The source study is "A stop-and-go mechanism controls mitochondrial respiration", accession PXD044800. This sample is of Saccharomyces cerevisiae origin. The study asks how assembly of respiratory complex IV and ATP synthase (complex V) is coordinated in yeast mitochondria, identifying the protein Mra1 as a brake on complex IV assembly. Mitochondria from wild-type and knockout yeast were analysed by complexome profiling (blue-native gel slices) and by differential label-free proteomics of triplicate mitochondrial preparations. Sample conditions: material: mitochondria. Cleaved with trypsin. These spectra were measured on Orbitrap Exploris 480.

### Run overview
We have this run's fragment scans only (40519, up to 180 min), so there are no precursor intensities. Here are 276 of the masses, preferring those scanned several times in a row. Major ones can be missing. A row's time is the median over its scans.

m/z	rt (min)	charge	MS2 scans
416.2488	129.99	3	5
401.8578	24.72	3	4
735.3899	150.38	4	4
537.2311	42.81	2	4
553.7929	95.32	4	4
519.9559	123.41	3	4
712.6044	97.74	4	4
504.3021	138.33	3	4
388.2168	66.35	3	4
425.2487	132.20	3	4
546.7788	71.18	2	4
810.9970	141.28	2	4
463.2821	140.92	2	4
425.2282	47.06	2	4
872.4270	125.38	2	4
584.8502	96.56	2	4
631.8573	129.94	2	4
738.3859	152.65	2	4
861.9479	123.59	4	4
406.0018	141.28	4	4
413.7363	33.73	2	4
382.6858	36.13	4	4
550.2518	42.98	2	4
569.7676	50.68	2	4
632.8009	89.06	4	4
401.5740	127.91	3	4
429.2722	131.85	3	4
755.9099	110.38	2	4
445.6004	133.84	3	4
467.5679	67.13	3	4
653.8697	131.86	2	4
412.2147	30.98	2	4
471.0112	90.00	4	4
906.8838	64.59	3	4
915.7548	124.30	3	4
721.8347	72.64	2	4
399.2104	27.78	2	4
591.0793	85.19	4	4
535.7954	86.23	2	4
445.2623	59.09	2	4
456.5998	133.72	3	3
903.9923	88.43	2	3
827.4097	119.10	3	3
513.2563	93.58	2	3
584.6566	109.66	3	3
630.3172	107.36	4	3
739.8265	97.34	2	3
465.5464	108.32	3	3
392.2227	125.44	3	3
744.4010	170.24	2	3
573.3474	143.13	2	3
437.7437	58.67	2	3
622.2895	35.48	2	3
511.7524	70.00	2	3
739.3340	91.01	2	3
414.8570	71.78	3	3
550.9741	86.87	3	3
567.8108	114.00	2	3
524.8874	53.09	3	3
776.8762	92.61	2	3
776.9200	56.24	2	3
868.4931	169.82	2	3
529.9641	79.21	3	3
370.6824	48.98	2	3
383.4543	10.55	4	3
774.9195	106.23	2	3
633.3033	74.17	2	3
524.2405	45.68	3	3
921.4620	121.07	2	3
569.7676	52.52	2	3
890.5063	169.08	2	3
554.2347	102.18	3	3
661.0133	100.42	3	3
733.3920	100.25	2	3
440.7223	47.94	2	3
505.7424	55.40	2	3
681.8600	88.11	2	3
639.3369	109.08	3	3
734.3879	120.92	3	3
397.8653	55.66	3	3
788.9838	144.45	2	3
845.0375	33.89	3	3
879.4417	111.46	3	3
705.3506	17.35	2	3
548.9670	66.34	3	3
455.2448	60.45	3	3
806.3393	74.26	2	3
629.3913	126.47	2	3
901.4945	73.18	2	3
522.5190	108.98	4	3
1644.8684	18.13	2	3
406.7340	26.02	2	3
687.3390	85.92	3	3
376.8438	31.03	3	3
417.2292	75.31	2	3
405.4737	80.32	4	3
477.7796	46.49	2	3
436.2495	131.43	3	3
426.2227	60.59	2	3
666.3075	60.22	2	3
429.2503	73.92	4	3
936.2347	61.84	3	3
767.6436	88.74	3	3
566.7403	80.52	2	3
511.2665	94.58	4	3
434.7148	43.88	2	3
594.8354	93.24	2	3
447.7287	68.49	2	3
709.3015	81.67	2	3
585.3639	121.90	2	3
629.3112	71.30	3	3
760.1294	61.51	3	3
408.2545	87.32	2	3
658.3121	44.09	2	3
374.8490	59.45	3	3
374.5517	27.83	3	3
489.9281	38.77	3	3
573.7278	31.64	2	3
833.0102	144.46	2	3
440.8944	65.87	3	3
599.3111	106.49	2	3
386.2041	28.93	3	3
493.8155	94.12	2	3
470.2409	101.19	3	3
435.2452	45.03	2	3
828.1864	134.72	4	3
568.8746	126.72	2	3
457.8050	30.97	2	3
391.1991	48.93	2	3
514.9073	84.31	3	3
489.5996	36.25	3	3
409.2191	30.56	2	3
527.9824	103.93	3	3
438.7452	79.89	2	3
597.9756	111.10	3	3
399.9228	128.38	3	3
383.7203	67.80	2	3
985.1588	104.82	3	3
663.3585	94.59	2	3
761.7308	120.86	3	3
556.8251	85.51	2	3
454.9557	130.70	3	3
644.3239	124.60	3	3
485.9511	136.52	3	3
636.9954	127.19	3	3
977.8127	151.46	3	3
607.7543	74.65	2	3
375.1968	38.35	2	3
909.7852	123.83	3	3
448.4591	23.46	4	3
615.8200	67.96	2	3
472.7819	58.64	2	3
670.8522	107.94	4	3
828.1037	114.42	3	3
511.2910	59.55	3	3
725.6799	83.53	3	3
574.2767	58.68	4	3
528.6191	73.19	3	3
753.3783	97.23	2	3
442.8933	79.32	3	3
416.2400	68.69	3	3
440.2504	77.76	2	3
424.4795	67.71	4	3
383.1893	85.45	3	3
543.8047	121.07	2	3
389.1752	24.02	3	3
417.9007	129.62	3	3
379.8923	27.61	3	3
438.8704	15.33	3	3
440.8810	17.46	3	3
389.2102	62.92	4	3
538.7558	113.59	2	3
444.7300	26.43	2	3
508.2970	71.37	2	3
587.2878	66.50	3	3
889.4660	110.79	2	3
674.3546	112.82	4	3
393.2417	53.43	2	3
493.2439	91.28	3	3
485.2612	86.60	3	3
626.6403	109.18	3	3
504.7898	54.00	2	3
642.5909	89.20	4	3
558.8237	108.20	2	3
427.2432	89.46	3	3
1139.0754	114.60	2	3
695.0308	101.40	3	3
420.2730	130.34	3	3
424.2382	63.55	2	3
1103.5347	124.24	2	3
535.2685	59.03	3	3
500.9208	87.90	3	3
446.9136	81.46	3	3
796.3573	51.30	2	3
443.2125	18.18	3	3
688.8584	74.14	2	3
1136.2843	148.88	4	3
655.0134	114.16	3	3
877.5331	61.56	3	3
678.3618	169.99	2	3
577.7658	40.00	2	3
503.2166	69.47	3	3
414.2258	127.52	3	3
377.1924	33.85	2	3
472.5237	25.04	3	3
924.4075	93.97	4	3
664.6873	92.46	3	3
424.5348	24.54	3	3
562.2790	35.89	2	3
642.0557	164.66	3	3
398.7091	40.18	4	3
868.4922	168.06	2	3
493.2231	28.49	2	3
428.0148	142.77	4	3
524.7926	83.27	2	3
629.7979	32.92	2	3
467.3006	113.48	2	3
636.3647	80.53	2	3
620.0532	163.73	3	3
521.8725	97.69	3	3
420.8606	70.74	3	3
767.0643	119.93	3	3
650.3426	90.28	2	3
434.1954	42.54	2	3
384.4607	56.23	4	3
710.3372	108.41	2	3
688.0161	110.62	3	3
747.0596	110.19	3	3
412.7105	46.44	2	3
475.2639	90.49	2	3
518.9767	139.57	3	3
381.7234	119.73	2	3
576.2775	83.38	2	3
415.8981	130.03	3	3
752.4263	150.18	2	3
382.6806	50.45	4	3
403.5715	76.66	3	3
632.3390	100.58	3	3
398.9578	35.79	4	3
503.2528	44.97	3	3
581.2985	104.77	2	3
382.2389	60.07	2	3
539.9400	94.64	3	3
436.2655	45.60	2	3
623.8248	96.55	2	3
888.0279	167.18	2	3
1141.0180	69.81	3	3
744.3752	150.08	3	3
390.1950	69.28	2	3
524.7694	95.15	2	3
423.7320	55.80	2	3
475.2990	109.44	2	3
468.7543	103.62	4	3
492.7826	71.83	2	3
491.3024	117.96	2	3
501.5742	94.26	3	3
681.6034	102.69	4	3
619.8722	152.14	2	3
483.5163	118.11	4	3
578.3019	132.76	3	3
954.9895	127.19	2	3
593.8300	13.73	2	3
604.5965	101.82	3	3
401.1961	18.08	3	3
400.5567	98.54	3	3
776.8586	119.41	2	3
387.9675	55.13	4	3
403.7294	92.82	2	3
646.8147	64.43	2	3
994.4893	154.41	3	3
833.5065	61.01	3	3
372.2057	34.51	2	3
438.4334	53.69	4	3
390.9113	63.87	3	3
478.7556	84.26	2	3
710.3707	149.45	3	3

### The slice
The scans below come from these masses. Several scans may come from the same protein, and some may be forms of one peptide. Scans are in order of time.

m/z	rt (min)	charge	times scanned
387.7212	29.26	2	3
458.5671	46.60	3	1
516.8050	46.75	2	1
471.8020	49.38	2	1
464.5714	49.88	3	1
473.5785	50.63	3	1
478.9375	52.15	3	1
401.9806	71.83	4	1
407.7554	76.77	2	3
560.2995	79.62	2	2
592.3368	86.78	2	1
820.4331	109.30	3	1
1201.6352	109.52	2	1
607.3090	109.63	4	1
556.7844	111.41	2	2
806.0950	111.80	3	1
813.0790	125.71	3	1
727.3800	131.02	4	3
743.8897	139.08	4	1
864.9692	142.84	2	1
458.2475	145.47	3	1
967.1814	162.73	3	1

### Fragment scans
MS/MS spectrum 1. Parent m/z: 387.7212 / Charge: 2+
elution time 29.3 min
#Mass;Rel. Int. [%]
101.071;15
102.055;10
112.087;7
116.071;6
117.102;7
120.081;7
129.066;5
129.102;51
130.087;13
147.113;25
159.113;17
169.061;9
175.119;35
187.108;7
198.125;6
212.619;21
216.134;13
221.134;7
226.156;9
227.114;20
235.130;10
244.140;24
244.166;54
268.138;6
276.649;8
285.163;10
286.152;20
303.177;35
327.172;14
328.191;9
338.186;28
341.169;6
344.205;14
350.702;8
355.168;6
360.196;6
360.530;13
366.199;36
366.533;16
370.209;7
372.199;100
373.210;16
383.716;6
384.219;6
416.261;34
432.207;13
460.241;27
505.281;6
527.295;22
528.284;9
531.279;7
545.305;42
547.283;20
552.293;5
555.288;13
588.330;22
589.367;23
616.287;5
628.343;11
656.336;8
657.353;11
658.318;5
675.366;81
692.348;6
Interpretation: VSKSEPK
Match probability: 0.99
Lower-ranked matches: none
Source protein: Cytochrome b-c1 complex subunit 2, mitochondrial (QCR2, P07257)
Annotation: y6 = 675.366; y2 = 244.166; y1-H2O = 129.102; y6++ = 338.186; y4 = 460.241; y1 = 147.113; y5 = 588.330; a2 = 159.113; y3 = 373.210; int. SKSE = 432.207; y1-NH3 = 130.087; y6-H2O = 657.353; imm. E = 102.055; y2-H2O = 226.156; b5 = 531.279; b2 = 187.108

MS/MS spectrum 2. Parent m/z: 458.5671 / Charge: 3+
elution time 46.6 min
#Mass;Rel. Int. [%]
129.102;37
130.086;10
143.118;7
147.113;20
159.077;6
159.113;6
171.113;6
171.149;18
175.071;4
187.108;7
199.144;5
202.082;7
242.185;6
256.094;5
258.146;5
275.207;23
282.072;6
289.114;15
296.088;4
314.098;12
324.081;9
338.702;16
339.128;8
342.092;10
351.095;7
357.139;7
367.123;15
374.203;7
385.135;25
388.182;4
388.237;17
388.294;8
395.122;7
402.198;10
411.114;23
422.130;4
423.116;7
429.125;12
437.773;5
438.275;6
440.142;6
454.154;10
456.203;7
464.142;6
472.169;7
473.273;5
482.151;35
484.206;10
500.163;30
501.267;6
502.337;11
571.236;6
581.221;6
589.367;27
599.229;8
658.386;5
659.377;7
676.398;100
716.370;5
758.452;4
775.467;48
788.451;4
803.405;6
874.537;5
Interpretation: DQ(-17.03)DSAVVSSNIKK
Match probability: 0.70
Lower-ranked matches: none
Source protein: Cytochrome b-c1 complex subunit 2, mitochondrial (QCR2, P07257), if the peptide is right
Annotation: y6 = 676.398; y7 = 775.467; y1-H2O = 129.102; b5-H2O = 482.151; b5 = 500.163; y5 = 589.367; int. Q(-17.03)DSA = 385.135; b4-H2O = 411.114; y2 = 275.207; y1 = 147.113; int. VV-CO = 171.149; y7++ = 388.237; y6++ = 338.702; int. SSN = 289.114; a3 = 314.098; b4 = 429.125; y4 = 502.337; b3 = 342.092; int. SSNI = 402.198; y1-NH3 = 130.086; b3-H2O = 324.081; b6 = 599.229; y3 = 388.294; int. VS = 187.108; a5 = 472.169; int. AV-CO = 143.118; y6-NH3 = 659.377; int. SN = 202.082; a6 = 571.236; int. IK = 242.185; int. VS-CO = 159.113; y8++ M+1 = 438.275; b6-H2O = 581.221; int. AV = 171.113; int. SA = 159.077; int. SAV = 258.146; y8++ = 437.773; int. VV = 199.144; y8 = 874.537; y6-H2O = 658.386; int. SS = 175.071; int. VSSN = 388.182

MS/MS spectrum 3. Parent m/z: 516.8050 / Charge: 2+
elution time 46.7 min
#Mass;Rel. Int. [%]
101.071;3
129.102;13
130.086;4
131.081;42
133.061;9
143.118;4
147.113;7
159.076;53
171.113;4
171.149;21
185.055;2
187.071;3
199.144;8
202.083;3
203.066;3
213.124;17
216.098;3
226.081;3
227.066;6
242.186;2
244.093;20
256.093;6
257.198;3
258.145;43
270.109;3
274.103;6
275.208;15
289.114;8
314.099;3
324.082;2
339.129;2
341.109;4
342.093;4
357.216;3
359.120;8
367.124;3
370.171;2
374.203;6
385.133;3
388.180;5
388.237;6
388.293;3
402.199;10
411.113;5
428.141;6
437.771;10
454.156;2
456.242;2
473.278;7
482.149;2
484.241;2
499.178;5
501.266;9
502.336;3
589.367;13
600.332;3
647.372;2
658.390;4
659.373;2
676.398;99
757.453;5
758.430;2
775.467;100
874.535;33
Interpretation: SAVVSSNIKK
Match probability: 0.99
Lower-ranked matches: none
Source protein: Cytochrome b-c1 complex subunit 2, mitochondrial (QCR2, P07257)
Annotation: y7 = 775.467; y6 = 676.398; b2 = 159.076; b3 = 258.145; a2 = 131.081; y8 = 874.535; int. VV-CO = 171.149; y2 = 275.208; y5 = 589.367; y1-H2O = 129.102; y8++ = 437.771; int. SSNI = 402.199; int. VV = 199.144; int. SSN = 289.114; y1 = 147.113; y7++ = 388.237; int. VSSN = 388.180; y7-H2O = 757.453; y6-H2O = 658.390; int. AV-CO = 143.118; y1-NH3 = 130.086; int. AV = 171.113; b4 = 357.216; y2-H2O = 257.198; y4 = 502.336; int. SN = 202.083; y3 = 388.293; y6-NH3 = 659.373; int. IK = 242.186

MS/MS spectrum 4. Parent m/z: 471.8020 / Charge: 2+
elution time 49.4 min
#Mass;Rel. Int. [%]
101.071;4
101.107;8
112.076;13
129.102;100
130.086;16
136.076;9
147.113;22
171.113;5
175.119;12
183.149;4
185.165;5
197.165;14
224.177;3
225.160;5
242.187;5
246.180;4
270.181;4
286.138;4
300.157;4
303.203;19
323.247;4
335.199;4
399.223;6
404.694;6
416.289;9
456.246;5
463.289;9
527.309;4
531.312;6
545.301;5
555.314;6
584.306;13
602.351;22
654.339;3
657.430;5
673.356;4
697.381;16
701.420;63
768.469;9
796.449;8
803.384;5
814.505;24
Interpretation: KIVADLK(+27.99)K
Match probability: 0.90
Lower-ranked matches: none
Source protein: Cytochrome b-c1 complex subunit 2, mitochondrial (QCR2, P07257)
Annotation: y1-H2O = 129.102; y6 = 701.420; y7 = 814.505; y1 = 147.113; y5 = 602.351; y2 = 303.203; y1-NH3 = 130.086; parent-NH3++ = 463.289; y3 = 416.289; a1 = 101.107; y4 = 531.312; int. IVAD = 399.223; b2-NH3 = 225.160; int. ADLK(+27.99) = 456.246; b2 = 242.187; int. VA = 171.113; b3-H2O = 323.247; int. ADL = 300.157; int. LK(+27.99) = 270.181; int. VAD = 286.138; b2-H2O = 224.177

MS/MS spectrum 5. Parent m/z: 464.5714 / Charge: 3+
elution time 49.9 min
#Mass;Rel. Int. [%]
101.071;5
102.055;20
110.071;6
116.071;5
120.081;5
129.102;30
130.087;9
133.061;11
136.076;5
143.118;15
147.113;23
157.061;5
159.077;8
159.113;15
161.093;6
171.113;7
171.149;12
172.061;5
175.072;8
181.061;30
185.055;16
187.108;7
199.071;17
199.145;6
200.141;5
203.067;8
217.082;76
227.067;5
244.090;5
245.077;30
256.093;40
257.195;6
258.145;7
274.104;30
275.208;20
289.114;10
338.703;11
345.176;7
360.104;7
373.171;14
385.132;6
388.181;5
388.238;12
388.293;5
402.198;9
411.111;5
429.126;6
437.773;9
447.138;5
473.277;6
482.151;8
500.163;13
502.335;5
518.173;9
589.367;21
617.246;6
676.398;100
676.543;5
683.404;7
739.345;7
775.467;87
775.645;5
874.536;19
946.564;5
Relative to scan 3, this peptide measures about 359.10 Da heavier. Recurring here: scan 3's y3, y4, y5, y6, y7, y7++, y8 and y8++. Shifted by that mass: scan 3's b2 to 518.173 (b5 here), b3 to 617.246 (b6 here).
Interpretation: DQ(+0.98)DSAVVSSNIKK
Match probability: 0.95
Lower-ranked matches: none
Source protein: Cytochrome b-c1 complex subunit 2, mitochondrial (QCR2, P07257)
Annotation: y6 = 676.398; y7 = 775.467; a2 = 217.082; int. DSA-H2O = 256.093; int. DSA = 274.104; b2 = 245.077; y1-H2O = 129.102; y1 = 147.113; y5 = 589.367; y2 = 275.208; y8 = 874.536; int. DS-H2O = 185.055; int. AV-CO = 143.118; int. VS-CO = 159.113; int. DSAV = 373.171; b5-H2O = 500.163; int. VV-CO = 171.149; y7++ = 388.238; y6++ = 338.703; int. SSN = 289.114; int. SSNI = 402.198; y8++ = 437.773; y1-NH3 = 130.087; b5 = 518.173; int. DS = 203.067; int. SS = 175.072; int. SA = 159.077; int. AV = 171.113; int. SAV = 258.145; int. VS = 187.108; b3 = 360.104; b6 = 617.246; int. VV = 199.145; b4-H2O = 429.126; y3 = 388.293; y4 = 502.335; b4 = 447.138; int. VSSN = 388.181; int. SS-H2O = 157.061; b2-H2O = 227.067

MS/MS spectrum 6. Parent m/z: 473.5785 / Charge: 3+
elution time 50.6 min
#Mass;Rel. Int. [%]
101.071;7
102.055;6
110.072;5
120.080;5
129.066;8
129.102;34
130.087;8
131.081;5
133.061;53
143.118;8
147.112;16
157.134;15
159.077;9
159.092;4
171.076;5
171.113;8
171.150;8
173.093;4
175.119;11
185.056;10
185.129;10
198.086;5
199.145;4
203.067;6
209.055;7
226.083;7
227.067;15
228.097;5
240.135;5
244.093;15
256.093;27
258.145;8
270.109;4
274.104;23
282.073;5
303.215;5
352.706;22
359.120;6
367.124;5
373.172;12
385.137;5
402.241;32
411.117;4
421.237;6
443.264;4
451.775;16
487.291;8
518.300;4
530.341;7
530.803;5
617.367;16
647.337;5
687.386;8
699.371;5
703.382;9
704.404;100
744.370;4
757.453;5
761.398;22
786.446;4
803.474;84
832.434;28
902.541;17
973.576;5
Interpretation: DQDSAVVSS(+27.99)NIKK
Match probability: 0.75
Lower-ranked matches: none
Source protein: Cytochrome b-c1 complex subunit 2, mitochondrial (QCR2, P07257), if the peptide is right
Annotation: y6 = 704.404; y7 = 803.474; y1-H2O = 129.102; y7++ = 402.241; int. DSA-H2O = 256.093; int. DSA = 274.104; y6++ = 352.706; y8 = 902.541; y8++ = 451.775; y5 = 617.367; y1 = 147.112; b2 = 244.093; b2-NH3 = 227.067; int. DS-H2O = 185.056; int. SA = 159.077; int. VV-CO = 171.150; int. AV = 171.113; y1-NH3 = 130.087; y9++ = 487.291; int. AV-CO = 143.118; y6-NH3 = 687.386; b2-H2O = 226.083; imm. Q = 101.071; int. DS = 203.067; b3 = 359.120; int. SA-CO = 131.081; y9 = 973.576; y10++ = 530.803; y7-NH3 = 786.446; y8-NH3++ = 443.264; int. VV = 199.145

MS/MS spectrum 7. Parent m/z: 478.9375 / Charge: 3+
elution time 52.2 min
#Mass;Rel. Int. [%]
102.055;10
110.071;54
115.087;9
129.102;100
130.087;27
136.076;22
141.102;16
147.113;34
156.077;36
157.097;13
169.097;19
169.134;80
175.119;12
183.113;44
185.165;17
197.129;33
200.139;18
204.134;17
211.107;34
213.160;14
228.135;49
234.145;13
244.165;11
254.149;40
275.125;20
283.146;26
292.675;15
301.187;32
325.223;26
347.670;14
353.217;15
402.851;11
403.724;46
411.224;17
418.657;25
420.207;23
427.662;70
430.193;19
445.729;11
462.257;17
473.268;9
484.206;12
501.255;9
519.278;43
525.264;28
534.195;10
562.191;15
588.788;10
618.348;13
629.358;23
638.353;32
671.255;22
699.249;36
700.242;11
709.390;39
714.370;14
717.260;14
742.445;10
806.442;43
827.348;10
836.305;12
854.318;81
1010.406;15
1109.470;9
Interpretation: KGKDLSPAINYTK
Match probability: 0.99
Lower-ranked matches: none
Source protein: Cytochrome b-c1 complex subunit 2, mitochondrial (QCR2, P07257)
Annotation: y1-H2O = 129.102; y7++ = 403.724; y7 = 806.442; y6 = 709.390; y1 = 147.113; y5 = 638.353; y4 = 525.264; y1-NH3 = 130.087; b6 = 629.358; imm. Y = 136.076; b2-NH3 = 169.097; y3 = 411.224; parent-NH3+++ = 473.268

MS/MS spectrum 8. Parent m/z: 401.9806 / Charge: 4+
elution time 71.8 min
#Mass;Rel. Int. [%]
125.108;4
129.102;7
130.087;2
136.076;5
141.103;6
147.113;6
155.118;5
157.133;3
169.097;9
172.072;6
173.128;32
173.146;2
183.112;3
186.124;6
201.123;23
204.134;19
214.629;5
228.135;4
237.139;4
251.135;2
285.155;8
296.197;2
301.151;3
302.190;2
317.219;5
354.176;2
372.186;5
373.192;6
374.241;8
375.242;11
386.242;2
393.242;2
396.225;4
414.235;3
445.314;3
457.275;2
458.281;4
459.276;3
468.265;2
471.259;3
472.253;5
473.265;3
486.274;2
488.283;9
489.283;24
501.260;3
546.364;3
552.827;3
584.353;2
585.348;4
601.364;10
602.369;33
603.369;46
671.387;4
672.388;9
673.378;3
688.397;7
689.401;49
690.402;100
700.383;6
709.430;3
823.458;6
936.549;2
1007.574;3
Interpretation: GKDLSPAINYTK(+57.02)LK
Match probability: 0.20
Lower-ranked matches: GKDLSPAINYTKLK(+57.02) (confidence 0.10)
Same sequence; the site is what is uncertain.
Source protein: Cytochrome b-c1 complex subunit 2, mitochondrial (QCR2, P07257), if the peptide is right
Annotation (first sequence): b2-NH3 = 169.097; y1-H2O = 129.102; b2 = 186.124; y6 = 823.458; y1 = 147.113; imm. Y = 136.076; b4-H2O = 396.225; y4 = 546.364; b5 = 501.260; y9++ = 552.827; b4 = 414.235; y8 = 1007.574; b3 = 301.151; y3 = 445.314; y5 = 709.430; y7 = 936.549; y1-NH3 = 130.087; b5++ = 251.135; a4 = 386.242

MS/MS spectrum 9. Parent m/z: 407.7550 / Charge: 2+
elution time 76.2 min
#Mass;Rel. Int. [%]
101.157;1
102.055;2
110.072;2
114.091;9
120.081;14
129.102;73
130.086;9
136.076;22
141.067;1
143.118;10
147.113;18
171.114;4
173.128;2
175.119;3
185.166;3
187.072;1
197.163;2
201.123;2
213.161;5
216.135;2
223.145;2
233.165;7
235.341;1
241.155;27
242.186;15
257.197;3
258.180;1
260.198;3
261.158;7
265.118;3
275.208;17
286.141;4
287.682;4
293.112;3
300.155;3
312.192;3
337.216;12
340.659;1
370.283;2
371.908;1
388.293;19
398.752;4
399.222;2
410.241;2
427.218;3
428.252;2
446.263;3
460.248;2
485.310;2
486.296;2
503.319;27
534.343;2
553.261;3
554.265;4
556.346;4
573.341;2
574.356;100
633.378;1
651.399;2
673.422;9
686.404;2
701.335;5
Interpretation: (+27.99)-IVADLKK
Match probability: 0.85
Lower-ranked matches: none
Source protein: Cytochrome b-c1 complex subunit 2, mitochondrial (QCR2, P07257)
Annotation: y5 = 574.356; y1-H2O = 129.102; b2 = 241.155; y4 = 503.319; y3 = 388.293; y1 = 147.113; y2 = 275.208; int. LK = 242.186; y6++ = 337.216; int. VA-CO = 143.118; y1-NH3 = 130.086; a1 = 114.091; y6 = 673.422; a2 = 213.161; parent-H2O++ = 398.752; y5-H2O = 556.346; int. VAD = 286.141; int. VA = 171.114; y5++ = 287.682; int. ADL = 300.155; b4 = 427.218; b3 = 312.192; y2-H2O = 257.197; a4 = 399.222; int. ADLK = 428.252; b2-H2O = 223.145; y4-H2O = 485.310; y3-H2O = 370.283; y4-NH3 = 486.296; int. AD = 187.072; y2-NH3 = 258.180

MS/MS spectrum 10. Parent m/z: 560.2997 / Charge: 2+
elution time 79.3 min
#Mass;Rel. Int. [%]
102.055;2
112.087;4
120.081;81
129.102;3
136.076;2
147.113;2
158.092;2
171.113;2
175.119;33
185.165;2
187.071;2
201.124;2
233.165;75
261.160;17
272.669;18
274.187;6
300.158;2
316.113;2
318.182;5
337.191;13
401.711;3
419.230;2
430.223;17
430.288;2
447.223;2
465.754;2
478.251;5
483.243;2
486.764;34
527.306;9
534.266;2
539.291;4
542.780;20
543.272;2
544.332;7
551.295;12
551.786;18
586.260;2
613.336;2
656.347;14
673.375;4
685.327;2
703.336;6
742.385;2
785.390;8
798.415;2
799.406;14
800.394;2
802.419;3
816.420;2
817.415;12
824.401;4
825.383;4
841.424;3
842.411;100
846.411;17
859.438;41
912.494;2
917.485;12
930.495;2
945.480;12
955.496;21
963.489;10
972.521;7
Interpretation: FLGEENRVR
Match probability: 0.99
Lower-ranked matches: none
Source protein: Cytochrome b-c1 complex subunit 2, mitochondrial (QCR2, P07257)
Annotation: y7-NH3 = 842.411; imm. F = 120.081; a2 = 233.165; y7 = 859.438; y8++ = 486.764; y1 = 175.119; y8-NH3 = 955.496; parent-NH3++ = 551.786; y4++ = 272.669; b7 = 846.411; b2 = 261.160; y7++ = 430.223; y5-NH3 = 656.347; y5++ = 337.191; parent-H2O++ = 551.295; b8 = 945.480; a8 = 917.485; y4-NH3 = 527.306; y6-NH3 = 785.390; y8 = 972.521; y4 = 544.332; y2 = 274.187; b3 = 318.182; y8-NH3++ = 478.251; imm. R-NH3 = 112.087; y5 = 673.375; y7-H2O = 841.424; y6 = 802.419; y6++ = 401.711; y1-NH3 = 158.092; b4 = 447.223; int. GE = 187.071; int. GEE = 316.113; int. LGE = 300.158; int. LG = 171.113; imm. E = 102.055; y3 = 430.288; a4 = 419.230

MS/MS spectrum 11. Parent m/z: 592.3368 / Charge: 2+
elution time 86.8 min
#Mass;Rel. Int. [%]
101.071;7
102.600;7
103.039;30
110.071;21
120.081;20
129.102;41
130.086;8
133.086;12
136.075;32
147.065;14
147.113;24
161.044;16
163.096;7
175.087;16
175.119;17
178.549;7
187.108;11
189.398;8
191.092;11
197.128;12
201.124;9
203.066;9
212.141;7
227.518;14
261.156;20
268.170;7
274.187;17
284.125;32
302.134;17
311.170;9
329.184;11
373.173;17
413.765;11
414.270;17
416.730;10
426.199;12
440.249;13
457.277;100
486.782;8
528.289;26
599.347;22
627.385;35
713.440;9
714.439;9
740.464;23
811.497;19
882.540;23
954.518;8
Interpretation: DSVAAIGIPVNK
Match probability: 0.99
Lower-ranked matches: none
Source protein: Cytochrome b-c1 complex subunit 2, mitochondrial (QCR2, P07257)
Annotation: y4 = 457.277; y1-H2O = 129.102; y6 = 627.385; b3-H2O = 284.125; y1 = 147.113; y9 = 882.540; y7 = 740.464; y2 = 261.156; y8 = 811.497; b3 = 302.134; b4 = 373.173; y4-NH3 = 440.249; b5-H2O = 426.199; int. PV = 197.128; int. SV = 187.108; int. SVAA = 329.184; int. PVN = 311.170; b2 = 203.066; y1-NH3 = 130.086

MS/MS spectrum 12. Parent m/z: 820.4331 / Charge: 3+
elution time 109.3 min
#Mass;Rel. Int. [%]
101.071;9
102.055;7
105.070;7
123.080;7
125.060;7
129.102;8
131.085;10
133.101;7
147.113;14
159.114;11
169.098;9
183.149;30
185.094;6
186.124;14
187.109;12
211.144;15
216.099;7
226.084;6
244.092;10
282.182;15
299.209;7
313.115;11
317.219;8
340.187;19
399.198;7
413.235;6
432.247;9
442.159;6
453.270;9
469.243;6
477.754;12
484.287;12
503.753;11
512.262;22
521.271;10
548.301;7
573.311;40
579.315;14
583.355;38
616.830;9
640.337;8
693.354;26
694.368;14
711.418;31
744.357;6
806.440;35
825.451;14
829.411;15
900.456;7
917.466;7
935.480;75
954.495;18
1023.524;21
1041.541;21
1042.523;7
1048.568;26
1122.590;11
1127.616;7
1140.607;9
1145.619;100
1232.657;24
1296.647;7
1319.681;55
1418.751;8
Interpretation: LK(+57.02)NAVQNESVSSPIELNFDAVK
Match probability: 0.55
Lower-ranked matches: (+57.02)-LKNAVQNESVSSPIELNFDAVK (confidence 0.20)
Same sequence; the site is what is uncertain.
Source protein: Cytochrome b-c1 complex subunit 2, mitochondrial (QCR2, P07257), if the peptide is right
Annotation (first sequence): y10 = 1145.619; y8 = 935.480; y12 = 1319.681; y10++ = 573.311; b5 = 583.355; y7 = 806.440; b6 = 711.418; int. PI-CO = 183.149; y6 = 693.354; y9 = 1048.568; y11 = 1232.657; b9-H2O++ = 512.262; b9 = 1041.541; b9-H2O = 1023.524; int. PIE = 340.187; b8 = 954.495; b2-NH3 = 282.182; int. PI = 211.144; y5 = 579.315; y1 = 147.113; b7 = 825.451; b4 = 484.287; int. SV = 187.109; b8++ = 477.754; y3++ = 159.114; b10-H2O = 1122.590; b9++ = 521.271; int. NE = 244.092; int. PIEL = 453.270; y4 = 432.247; int. SV-H2O = 169.098; y11++ = 616.830; imm. Q = 101.071; b10 = 1140.607; y13 = 1418.751; y1-H2O = 129.102; y3 = 317.219; b12-H2O = 1296.647; int. NE-CO = 216.099; imm. E = 102.055; y10-H2O = 1127.616; y8-H2O = 917.466; b2 = 299.209; b7++ = 413.235; int. NE-H2O = 226.084; b8-NH3++ = 469.243; int. SP = 185.094

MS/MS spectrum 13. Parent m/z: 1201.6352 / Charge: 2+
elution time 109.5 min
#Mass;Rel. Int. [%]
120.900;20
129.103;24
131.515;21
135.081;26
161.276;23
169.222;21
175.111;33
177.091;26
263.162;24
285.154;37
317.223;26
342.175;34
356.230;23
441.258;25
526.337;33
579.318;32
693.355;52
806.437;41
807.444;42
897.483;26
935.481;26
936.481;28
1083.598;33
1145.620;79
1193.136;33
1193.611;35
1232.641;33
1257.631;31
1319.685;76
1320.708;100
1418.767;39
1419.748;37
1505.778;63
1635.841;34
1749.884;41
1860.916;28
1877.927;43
Interpretation: LKNAVQNESVSSPIELNFDAVK
Match probability: 0.99
Lower-ranked matches: none
Source protein: Cytochrome b-c1 complex subunit 2, mitochondrial (QCR2, P07257)
Annotation: y10 = 1145.620; y12 = 1319.685; y14 = 1505.778; y6 = 693.355; y7 M+1 = 807.444; y7 = 806.437; y13 = 1418.767; int. NAV = 285.154; int. VQN = 342.175; b10 = 1083.598; b5 = 526.337; y11 = 1232.641; parent-NH3++ = 1193.136; y5 = 579.318; b12 = 1257.631; y8 M+1 = 936.481; b8 = 897.483; y8 = 935.481; y3 = 317.223; y1-H2O = 129.103; b3 = 356.230

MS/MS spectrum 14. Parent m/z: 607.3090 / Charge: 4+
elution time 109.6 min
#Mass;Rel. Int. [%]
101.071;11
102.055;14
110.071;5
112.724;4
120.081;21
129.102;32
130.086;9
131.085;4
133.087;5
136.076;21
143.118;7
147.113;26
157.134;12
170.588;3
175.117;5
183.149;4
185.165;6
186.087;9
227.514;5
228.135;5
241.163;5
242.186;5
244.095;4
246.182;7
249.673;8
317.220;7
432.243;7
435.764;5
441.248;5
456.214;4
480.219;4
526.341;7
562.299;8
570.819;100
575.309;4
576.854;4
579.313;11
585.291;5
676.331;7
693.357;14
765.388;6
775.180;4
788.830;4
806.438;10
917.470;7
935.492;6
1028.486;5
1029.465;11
Compared with scan 13, the neutral mass is about 23.95 Da heavier. Shared peaks include that scan's b5, y3, y5, y6 and y7.
Interpretation: LKNAVQNESVSSPIELNFDAVK plus an aluminium ion in place of three protons (+23.958 Da), site not determined
Match probability: 0.90
Lower-ranked matches: none
Source protein: Cytochrome b-c1 complex subunit 2, mitochondrial (QCR2, P07257)
Annotation: y1-H2O = 129.102; y1 = 147.113; imm. F = 120.081; y6 = 693.357; imm. E = 102.055; imm. Q = 101.071; y5 = 579.313; y7 = 806.438; y1-NH3 = 130.086; b5 = 526.341; y6-NH3 = 676.331; y2 = 246.182; y4 = 432.243; y3 = 317.220; y14++ = 765.388; y10++ = 585.291; b2 = 242.186; y8++ = 480.219

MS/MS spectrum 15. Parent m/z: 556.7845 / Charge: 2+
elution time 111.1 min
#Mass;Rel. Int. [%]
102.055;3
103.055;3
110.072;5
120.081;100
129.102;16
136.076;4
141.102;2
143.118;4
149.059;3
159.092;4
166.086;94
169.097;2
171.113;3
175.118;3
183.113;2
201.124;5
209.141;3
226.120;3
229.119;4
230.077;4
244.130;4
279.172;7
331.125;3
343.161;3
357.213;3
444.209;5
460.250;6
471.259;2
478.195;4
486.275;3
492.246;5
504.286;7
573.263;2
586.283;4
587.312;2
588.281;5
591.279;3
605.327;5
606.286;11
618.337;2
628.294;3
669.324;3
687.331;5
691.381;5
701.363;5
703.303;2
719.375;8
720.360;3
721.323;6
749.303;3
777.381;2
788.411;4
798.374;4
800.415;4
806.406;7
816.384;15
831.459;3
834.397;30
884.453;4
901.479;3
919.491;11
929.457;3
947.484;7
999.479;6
Interpretation: LDKFTDGGLF
Match probability: 0.99
Lower-ranked matches: none
Source protein: Cytochrome b-c1 complex subunit 2, mitochondrial (QCR2, P07257)
Annotation: imm. F = 120.081; y1 = 166.086; b8 = 834.397; b8-H2O = 816.384; a9 = 919.491; y2 = 279.172; b9 = 947.484; b4 = 504.286; a8 = 806.406; y9 = 999.479; b5 = 605.327; int. DKFT = 492.246; a2 = 201.124; int. DGG = 230.077; b2 = 229.119; int. GL-CO = 143.118; int. DK = 244.130; y8 = 884.453; b3 = 357.213; b4-H2O = 486.275; b6 = 720.360; int. TDGG = 331.125; int. GL = 171.113; y6-H2O = 591.279; b9-H2O = 929.457; int. DGGL = 343.161; b5-H2O = 587.312; b7 = 777.381

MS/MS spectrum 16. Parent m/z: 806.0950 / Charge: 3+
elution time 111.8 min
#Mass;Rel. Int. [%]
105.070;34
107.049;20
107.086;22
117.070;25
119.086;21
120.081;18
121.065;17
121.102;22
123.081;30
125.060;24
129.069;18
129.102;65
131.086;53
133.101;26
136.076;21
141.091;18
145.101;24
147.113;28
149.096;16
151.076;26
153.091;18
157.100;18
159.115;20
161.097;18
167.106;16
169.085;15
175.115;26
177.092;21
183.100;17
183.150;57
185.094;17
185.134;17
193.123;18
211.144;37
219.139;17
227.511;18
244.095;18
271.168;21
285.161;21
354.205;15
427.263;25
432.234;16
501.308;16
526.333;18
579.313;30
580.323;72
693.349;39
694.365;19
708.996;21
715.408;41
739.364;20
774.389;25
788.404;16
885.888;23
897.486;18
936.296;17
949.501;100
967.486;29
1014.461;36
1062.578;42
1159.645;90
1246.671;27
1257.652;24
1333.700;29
Against scan 13, this peptide measures about 14.01 Da heavier. Recurring here: scan 13's b5, b8, b12, y5 and y6. Moved by the same mass: scan 13's y8 to 949.501, y10 to 1159.645, y11 to 1246.671, y12 to 1333.700.
Interpretation: LKNAVQNESVSSPIE(+14.02)LNFDAVK
Match probability: 0.85
Lower-ranked matches: none
Source protein: Cytochrome b-c1 complex subunit 2, mitochondrial (QCR2, P07257)
Annotation: y8 = 949.501; y10 = 1159.645; y10++ = 580.323; y1-H2O = 129.102; y9 = 1062.578; y6 = 693.349; y5 = 579.313; y12 = 1333.700; b9-NH3 = 967.486; y1 = 147.113; y11 = 1246.671; b4 = 427.263; b12 = 1257.652; y3++ = 159.115; b5 = 526.333; imm. F = 120.081; b8 = 897.486; int. PIE(+14.02) = 354.205

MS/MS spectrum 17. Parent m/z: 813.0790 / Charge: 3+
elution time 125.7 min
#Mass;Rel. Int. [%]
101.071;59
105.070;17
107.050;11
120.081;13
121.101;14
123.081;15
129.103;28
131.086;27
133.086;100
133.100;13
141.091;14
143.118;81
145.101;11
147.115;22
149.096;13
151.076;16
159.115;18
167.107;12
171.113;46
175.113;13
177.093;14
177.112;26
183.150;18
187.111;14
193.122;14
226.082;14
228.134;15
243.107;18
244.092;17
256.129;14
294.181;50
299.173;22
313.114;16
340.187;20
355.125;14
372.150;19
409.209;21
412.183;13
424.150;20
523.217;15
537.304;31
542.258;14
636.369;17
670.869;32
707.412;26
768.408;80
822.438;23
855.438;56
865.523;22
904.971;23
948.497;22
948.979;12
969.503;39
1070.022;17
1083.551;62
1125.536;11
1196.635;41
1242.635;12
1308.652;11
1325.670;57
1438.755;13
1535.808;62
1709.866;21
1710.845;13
Interpretation: AVQNESVSSPIELNFDAVKDFK
Match probability: 0.99
Lower-ranked matches: none
Source protein: Cytochrome b-c1 complex subunit 2, mitochondrial (QCR2, P07257)
Annotation: a2 = 143.118; y13++ = 768.408; y13 = 1535.808; y9 = 1083.551; imm. Q = 101.071; y11 = 1325.670; y15++ = 855.438; y2 = 294.181; b2 = 171.113; y10 = 1196.635; y8 = 969.503; y4 = 537.304; y1-H2O = 129.103; y6 = 707.412; y7 = 822.438; y16++ = 904.971; y1 = 147.115; y17++ = 948.497; b3 = 299.173; y3 = 409.209; y15 = 1709.866; int. PIE = 340.187; int. QNE = 372.150; int. QN = 243.107; int. NE = 244.092; y19++ = 1070.022; y5 = 636.369; int. VQ = 228.134; b5 = 542.258; int. NE-H2O = 226.082; y12 = 1438.755; imm. F = 120.081; y20-NH3++ = 1125.536; y11-NH3 = 1308.652

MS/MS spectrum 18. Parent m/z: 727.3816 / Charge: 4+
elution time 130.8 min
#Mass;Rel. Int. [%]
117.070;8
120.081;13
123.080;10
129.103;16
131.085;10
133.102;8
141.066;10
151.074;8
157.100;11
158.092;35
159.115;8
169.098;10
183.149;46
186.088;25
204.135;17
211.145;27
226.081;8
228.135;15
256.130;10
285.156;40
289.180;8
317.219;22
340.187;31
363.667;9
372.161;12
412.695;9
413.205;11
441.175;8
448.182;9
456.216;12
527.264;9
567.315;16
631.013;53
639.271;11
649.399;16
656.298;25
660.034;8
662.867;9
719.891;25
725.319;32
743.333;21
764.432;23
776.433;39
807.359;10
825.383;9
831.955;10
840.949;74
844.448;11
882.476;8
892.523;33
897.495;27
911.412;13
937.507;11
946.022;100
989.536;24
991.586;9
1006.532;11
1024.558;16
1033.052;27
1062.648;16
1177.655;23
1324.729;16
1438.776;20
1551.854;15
Interpretation: NAVQNESVSSPIELNFDAVKDFK(+57.02)LGK
Match probability: 0.40
Lower-ranked matches: none
Source protein: Cytochrome b-c1 complex subunit 2, mitochondrial (QCR2, P07257), if the peptide is right
Annotation: y16++ = 946.022; y14++ = 840.949; y16+++ = 631.013; int. PI-CO = 183.149; b3 = 285.156; y13++ = 776.433; a2 = 158.092; y7 = 892.523; b7-H2O = 725.319; int. PIE = 340.187; int. PI = 211.145; y15++ = 897.495; y18++ = 1033.052; b6 = 656.298; y12++ = 719.891; b2 = 186.088; y17++ = 989.536; y10 = 1177.655; y6 = 764.432; y3 = 317.219; b7 = 743.333; y12 = 1438.776; y2 = 204.135; y5 = 649.399; y1-H2O = 129.103; y11 = 1324.729; int. PIELN = 567.315; int. VQ = 228.135; y13 = 1551.854; imm. F = 120.081; b9-H2O = 911.412; b6-NH3 = 639.271; y16-NH3++ = 937.507; y14-H2O++ = 831.955; b5 = 527.264; b8-NH3 = 825.383; int. NFDA = 448.182; y8 = 991.586; y11++ = 662.867; y17+++ = 660.034; y3++ = 159.115

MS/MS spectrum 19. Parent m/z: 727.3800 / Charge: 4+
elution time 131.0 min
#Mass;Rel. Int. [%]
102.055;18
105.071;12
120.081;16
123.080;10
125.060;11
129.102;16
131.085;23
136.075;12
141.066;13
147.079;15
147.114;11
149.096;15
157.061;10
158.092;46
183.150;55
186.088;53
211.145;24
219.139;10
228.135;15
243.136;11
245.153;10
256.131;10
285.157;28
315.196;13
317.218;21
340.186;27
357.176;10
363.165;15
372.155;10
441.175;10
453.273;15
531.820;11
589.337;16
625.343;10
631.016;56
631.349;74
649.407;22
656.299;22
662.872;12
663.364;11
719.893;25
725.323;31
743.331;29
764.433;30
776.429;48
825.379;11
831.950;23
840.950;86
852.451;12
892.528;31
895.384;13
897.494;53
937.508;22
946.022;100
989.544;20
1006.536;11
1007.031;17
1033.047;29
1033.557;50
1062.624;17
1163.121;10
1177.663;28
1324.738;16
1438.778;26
Interpretation: NAVQNESVSSPIELNFDAVKDFK(+57.02)LGK
Match probability: 0.70
Lower-ranked matches: none
Source protein: Cytochrome b-c1 complex subunit 2, mitochondrial (QCR2, P07257), if the peptide is right
Annotation: y16++ = 946.022; y14++ = 840.950; y16+++ M+1 = 631.349; y16+++ = 631.016; int. PI-CO = 183.150; b2 = 186.088; y15++ = 897.494; y18++ M+1 = 1033.557; y13++ = 776.429; a2 = 158.092; b7-H2O = 725.323; y7 = 892.528; y6 = 764.433; y18++ = 1033.047; b7 = 743.331; b3 = 285.157; y10 = 1177.663; int. PIE = 340.186; y12 = 1438.778; y12++ = 719.893; int. PI = 211.145; y14-H2O++ = 831.950; y5 = 649.407; b6 = 656.299; y16-NH3++ = 937.508; y3 = 317.218; y17++ = 989.544; imm. E = 102.055; y9 = 1062.624; y1-H2O = 129.102; y10++ = 589.337; imm. F = 120.081; y11 = 1324.738; int. PIEL = 453.273; int. VQ = 228.135; y11++ = 662.872; int. IE = 243.136; b8-NH3 = 825.379; y9++ = 531.820; y1 = 147.114; int. ELN = 357.176; int. QNE = 372.155

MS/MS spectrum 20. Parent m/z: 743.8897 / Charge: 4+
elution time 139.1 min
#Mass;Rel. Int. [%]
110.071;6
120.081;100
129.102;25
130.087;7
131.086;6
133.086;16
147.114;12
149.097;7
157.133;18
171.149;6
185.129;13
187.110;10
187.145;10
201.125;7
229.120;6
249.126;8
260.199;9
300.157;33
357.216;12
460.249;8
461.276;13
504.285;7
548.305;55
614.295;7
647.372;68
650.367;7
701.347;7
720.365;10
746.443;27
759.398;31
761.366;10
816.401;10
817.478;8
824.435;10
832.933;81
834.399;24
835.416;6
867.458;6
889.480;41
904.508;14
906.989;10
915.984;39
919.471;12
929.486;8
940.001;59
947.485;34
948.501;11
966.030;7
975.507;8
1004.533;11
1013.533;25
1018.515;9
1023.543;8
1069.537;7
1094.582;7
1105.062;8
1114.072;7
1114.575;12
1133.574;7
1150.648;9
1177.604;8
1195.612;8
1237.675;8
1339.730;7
Compared with scan 15, the neutral mass is about 1859.98 Da heavier. Recurring here: scan 15's b2, b3, b4, b6, b8 and b9.
Interpretation: LDKFTDGGLFTLFVRDQDSAVVSSNIK
Match probability: 0.99
Lower-ranked matches: none
Source protein: Cytochrome b-c1 complex subunit 2, mitochondrial (QCR2, P07257)
Annotation: imm. F = 120.081; y15++ = 832.933; y6 = 647.372; y17++ = 940.001; y5 = 548.305; y16++ = 889.480; b9 = 947.485; y14++ = 759.398; y7 = 746.443; y18++ = 1013.533; y1-H2O = 129.102; b8 = 834.399; y9 = 904.508; y4 = 461.276; b20++ M+1 = 1114.575; b3 = 357.216; y1 = 147.114; y18-H2O++ = 1004.533; b8-H2O = 816.401; int. VS = 187.110; y15-NH3++ = 824.435; b6 = 720.365; y2 = 260.199; b11 = 1195.612; b9-H2O = 929.486; y8 = 817.478; int. FT = 249.126; b20-H2O++ = 1105.062; b11-H2O = 1177.604; b20++ = 1114.072; y1-NH3 = 130.087; b19-H2O++ = 1069.537; a2 = 201.125; b4 = 504.285; y13-NH3++ = 701.347; b2 = 229.120

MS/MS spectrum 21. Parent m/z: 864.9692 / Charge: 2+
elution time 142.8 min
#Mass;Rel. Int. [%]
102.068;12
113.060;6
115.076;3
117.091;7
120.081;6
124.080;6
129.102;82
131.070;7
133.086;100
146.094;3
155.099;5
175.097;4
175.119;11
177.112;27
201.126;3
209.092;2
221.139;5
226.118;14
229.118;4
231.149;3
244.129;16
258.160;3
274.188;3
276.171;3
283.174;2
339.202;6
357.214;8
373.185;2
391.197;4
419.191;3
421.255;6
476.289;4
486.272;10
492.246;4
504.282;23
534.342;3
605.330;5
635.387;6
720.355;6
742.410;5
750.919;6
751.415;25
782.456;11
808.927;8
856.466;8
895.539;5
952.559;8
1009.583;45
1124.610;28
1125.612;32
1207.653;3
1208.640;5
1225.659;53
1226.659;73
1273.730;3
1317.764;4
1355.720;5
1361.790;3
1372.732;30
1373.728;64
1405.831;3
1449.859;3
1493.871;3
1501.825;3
Relative to scan 15, the neutral mass is about 616.37 Da heavier. Shared peaks include that scan's b2, b3, b4, b5 and b6. Shifted by that mass: that scan's y1 to 782.456 (y6 here), y2 to 895.539 (y7 here).
Interpretation: LDKFTDGGLFTLFVR
Match probability: 0.99
Lower-ranked matches: none
Source protein: Cytochrome b-c1 complex subunit 2, mitochondrial (QCR2, P07257)
Annotation: y11 M+1 = 1226.659; y11 = 1225.659; y9 = 1009.583; y10 M+1 = 1125.612; y12 = 1372.732; y10 = 1124.610; b4 = 504.282; y1 = 175.119; y6 = 782.456; b4-H2O = 486.272; y8 = 952.559; b3 = 357.214; imm. F = 120.081; y5 = 635.387; y3 = 421.255; y13++ = 750.919; b6 = 720.355; b3-H2O = 339.202; b5 = 605.330; y7 = 895.539; y11-NH3 = 1208.640; int. DKF = 391.197; b2 = 229.118; a4 = 476.289; int. DKFT = 492.246; y2 = 274.188; y4 = 534.342; y11-H2O = 1207.653; a2 = 201.126

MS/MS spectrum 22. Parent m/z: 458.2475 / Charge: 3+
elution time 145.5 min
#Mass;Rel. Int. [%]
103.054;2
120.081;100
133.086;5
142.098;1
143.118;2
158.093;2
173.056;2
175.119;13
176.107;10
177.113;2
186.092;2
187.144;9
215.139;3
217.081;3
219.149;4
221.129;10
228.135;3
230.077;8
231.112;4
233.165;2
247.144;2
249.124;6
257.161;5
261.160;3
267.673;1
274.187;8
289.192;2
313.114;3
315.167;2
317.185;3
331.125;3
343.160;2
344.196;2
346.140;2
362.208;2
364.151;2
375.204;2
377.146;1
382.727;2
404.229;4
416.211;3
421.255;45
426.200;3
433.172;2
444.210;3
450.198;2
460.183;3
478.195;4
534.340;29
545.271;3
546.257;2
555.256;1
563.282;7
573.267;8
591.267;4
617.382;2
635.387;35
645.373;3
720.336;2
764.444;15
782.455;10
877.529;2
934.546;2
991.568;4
Relative to scan 21, this peptide measures about 356.20 Da lighter. Recurring here: scan 21's y1, y2, y3, y4, y5 and y6. Shifted by that mass: scan 21's b5 to 249.124 (b2 here), b6 to 364.151 (b3 here).
Interpretation: FTDGGLFTLFVR
Match probability: 0.99
Lower-ranked matches: none
Source protein: Cytochrome b-c1 complex subunit 2, mitochondrial (QCR2, P07257)
Annotation: imm. F = 120.081; y3 = 421.255; y5 = 635.387; y4 = 534.340; y6-H2O = 764.444; y1 = 175.119; a2 = 221.129; y6 = 782.455; int. TL-CO = 187.144; int. DGG = 230.077; b6-H2O = 573.267; y2 = 274.187; b2 = 249.124; y2-NH3 = 257.161; y9-H2O = 991.568; int. FV-CO = 219.149; y3-NH3 = 404.229; b5 = 478.195; b2-H2O = 231.112; int. TDGG = 331.125; int. LF = 261.160; b5-H2O = 460.183; int. TL = 215.139; int. TD = 217.081; int. GGL = 228.135; int. DGGL = 343.160; int. DG = 173.056; int. LF-CO = 233.165; int. LFT = 362.208; y8-H2O = 934.546; y7-H2O = 877.529; int. FV = 247.144; y1-NH3 = 158.093; y6-H2O++ = 382.727; a5 = 450.198; y5-H2O = 617.382; b7-H2O = 720.336; b3-H2O = 346.140; b3 = 364.151; int. GGLF = 375.204; int. LFT-H2O = 344.196; y4++ = 267.673

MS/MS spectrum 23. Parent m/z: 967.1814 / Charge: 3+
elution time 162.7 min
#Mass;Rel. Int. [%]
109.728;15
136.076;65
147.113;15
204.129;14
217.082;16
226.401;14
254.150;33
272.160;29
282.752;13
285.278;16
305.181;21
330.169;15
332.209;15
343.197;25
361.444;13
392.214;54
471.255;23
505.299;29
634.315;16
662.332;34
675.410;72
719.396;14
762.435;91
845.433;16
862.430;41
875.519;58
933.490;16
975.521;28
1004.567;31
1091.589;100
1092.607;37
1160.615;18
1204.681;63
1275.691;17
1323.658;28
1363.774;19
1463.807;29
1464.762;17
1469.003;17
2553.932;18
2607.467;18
Interpretation: ASLAQYEVLANYLTSALSELSGLISSAK
Match probability: 0.99
Lower-ranked matches: none
Source protein: Cytochrome b-c1 complex subunit 2, mitochondrial (QCR2, P07257)
Annotation: y11 = 1091.589; y8 = 762.435; y7 = 675.410; imm. Y = 136.076; y12 = 1204.681; y9 = 875.519; y4 = 392.214; b8 = 862.430; b3-H2O = 254.150; y10 = 1004.567; b3 = 272.160; y5 = 505.299; y15 = 1463.807; b9 = 975.521; b12 = 1323.658; b4 = 343.197; b5 = 471.255; y3 = 305.181; int. SE = 217.082; b6 = 634.315; y1 = 147.113; int. LSE = 330.169

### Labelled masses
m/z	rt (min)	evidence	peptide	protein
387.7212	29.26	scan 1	VSKSEPK	QCR2
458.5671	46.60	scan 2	DQ(-17.03)DSAVVSSNIKK (uncertain)	QCR2, if the peptide is right
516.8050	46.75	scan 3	SAVVSSNIKK	QCR2
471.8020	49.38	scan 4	KIVADLK(+27.99)K	QCR2
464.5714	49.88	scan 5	DQ(+0.98)DSAVVSSNIKK	QCR2
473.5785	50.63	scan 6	DQDSAVVSS(+27.99)NIKK (uncertain)	QCR2, if the peptide is right
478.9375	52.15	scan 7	KGKDLSPAINYTK	QCR2
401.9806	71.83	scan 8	GKDLSPAINYTK(+57.02)LK (only a guess)	QCR2, if the peptide is right
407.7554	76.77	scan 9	(+27.99)-IVADLKK	QCR2
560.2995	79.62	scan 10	FLGEENRVR	QCR2
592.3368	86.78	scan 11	DSVAAIGIPVNK	QCR2
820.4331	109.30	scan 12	LK(+57.02)NAVQNESVSSPIELNFDAVK (uncertain)	QCR2, if the peptide is right
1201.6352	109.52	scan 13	LKNAVQNESVSSPIELNFDAVK	QCR2
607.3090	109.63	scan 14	LKNAVQNESVSSPIELNFDAVK + an aluminium ion in place of three protons (+23.958 Da) (site open)	QCR2
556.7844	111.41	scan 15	LDKFTDGGLF	QCR2
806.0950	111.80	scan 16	LKNAVQNESVSSPIE(+14.02)LNFDAVK	QCR2
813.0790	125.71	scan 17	AVQNESVSSPIELNFDAVKDFK	QCR2
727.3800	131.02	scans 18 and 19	NAVQNESVSSPIELNFDAVKDFK(+57.02)LGK (uncertain)	QCR2, if the peptide is right
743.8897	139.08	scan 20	LDKFTDGGLFTLFVRDQDSAVVSSNIK	QCR2
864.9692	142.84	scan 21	LDKFTDGGLFTLFVR	QCR2
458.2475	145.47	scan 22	FTDGGLFTLFVR	QCR2
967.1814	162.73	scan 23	ASLAQYEVLANYLTSALSELSGLISSAK	QCR2

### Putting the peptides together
- Scans 1, 3, 4, 5, 7, 9, 10, 11, 13, 14, 15, 16, 17, 20, 21, 22 and 23: 15 peptides of Cytochrome b-c1 complex subunit 2, mitochondrial (QCR2, P07257). These scans cover residues 216-222, 224-232 and 236-347 of its 368 residues. Scans 2, 6, 8, 12, 18 and 19 may belong here too.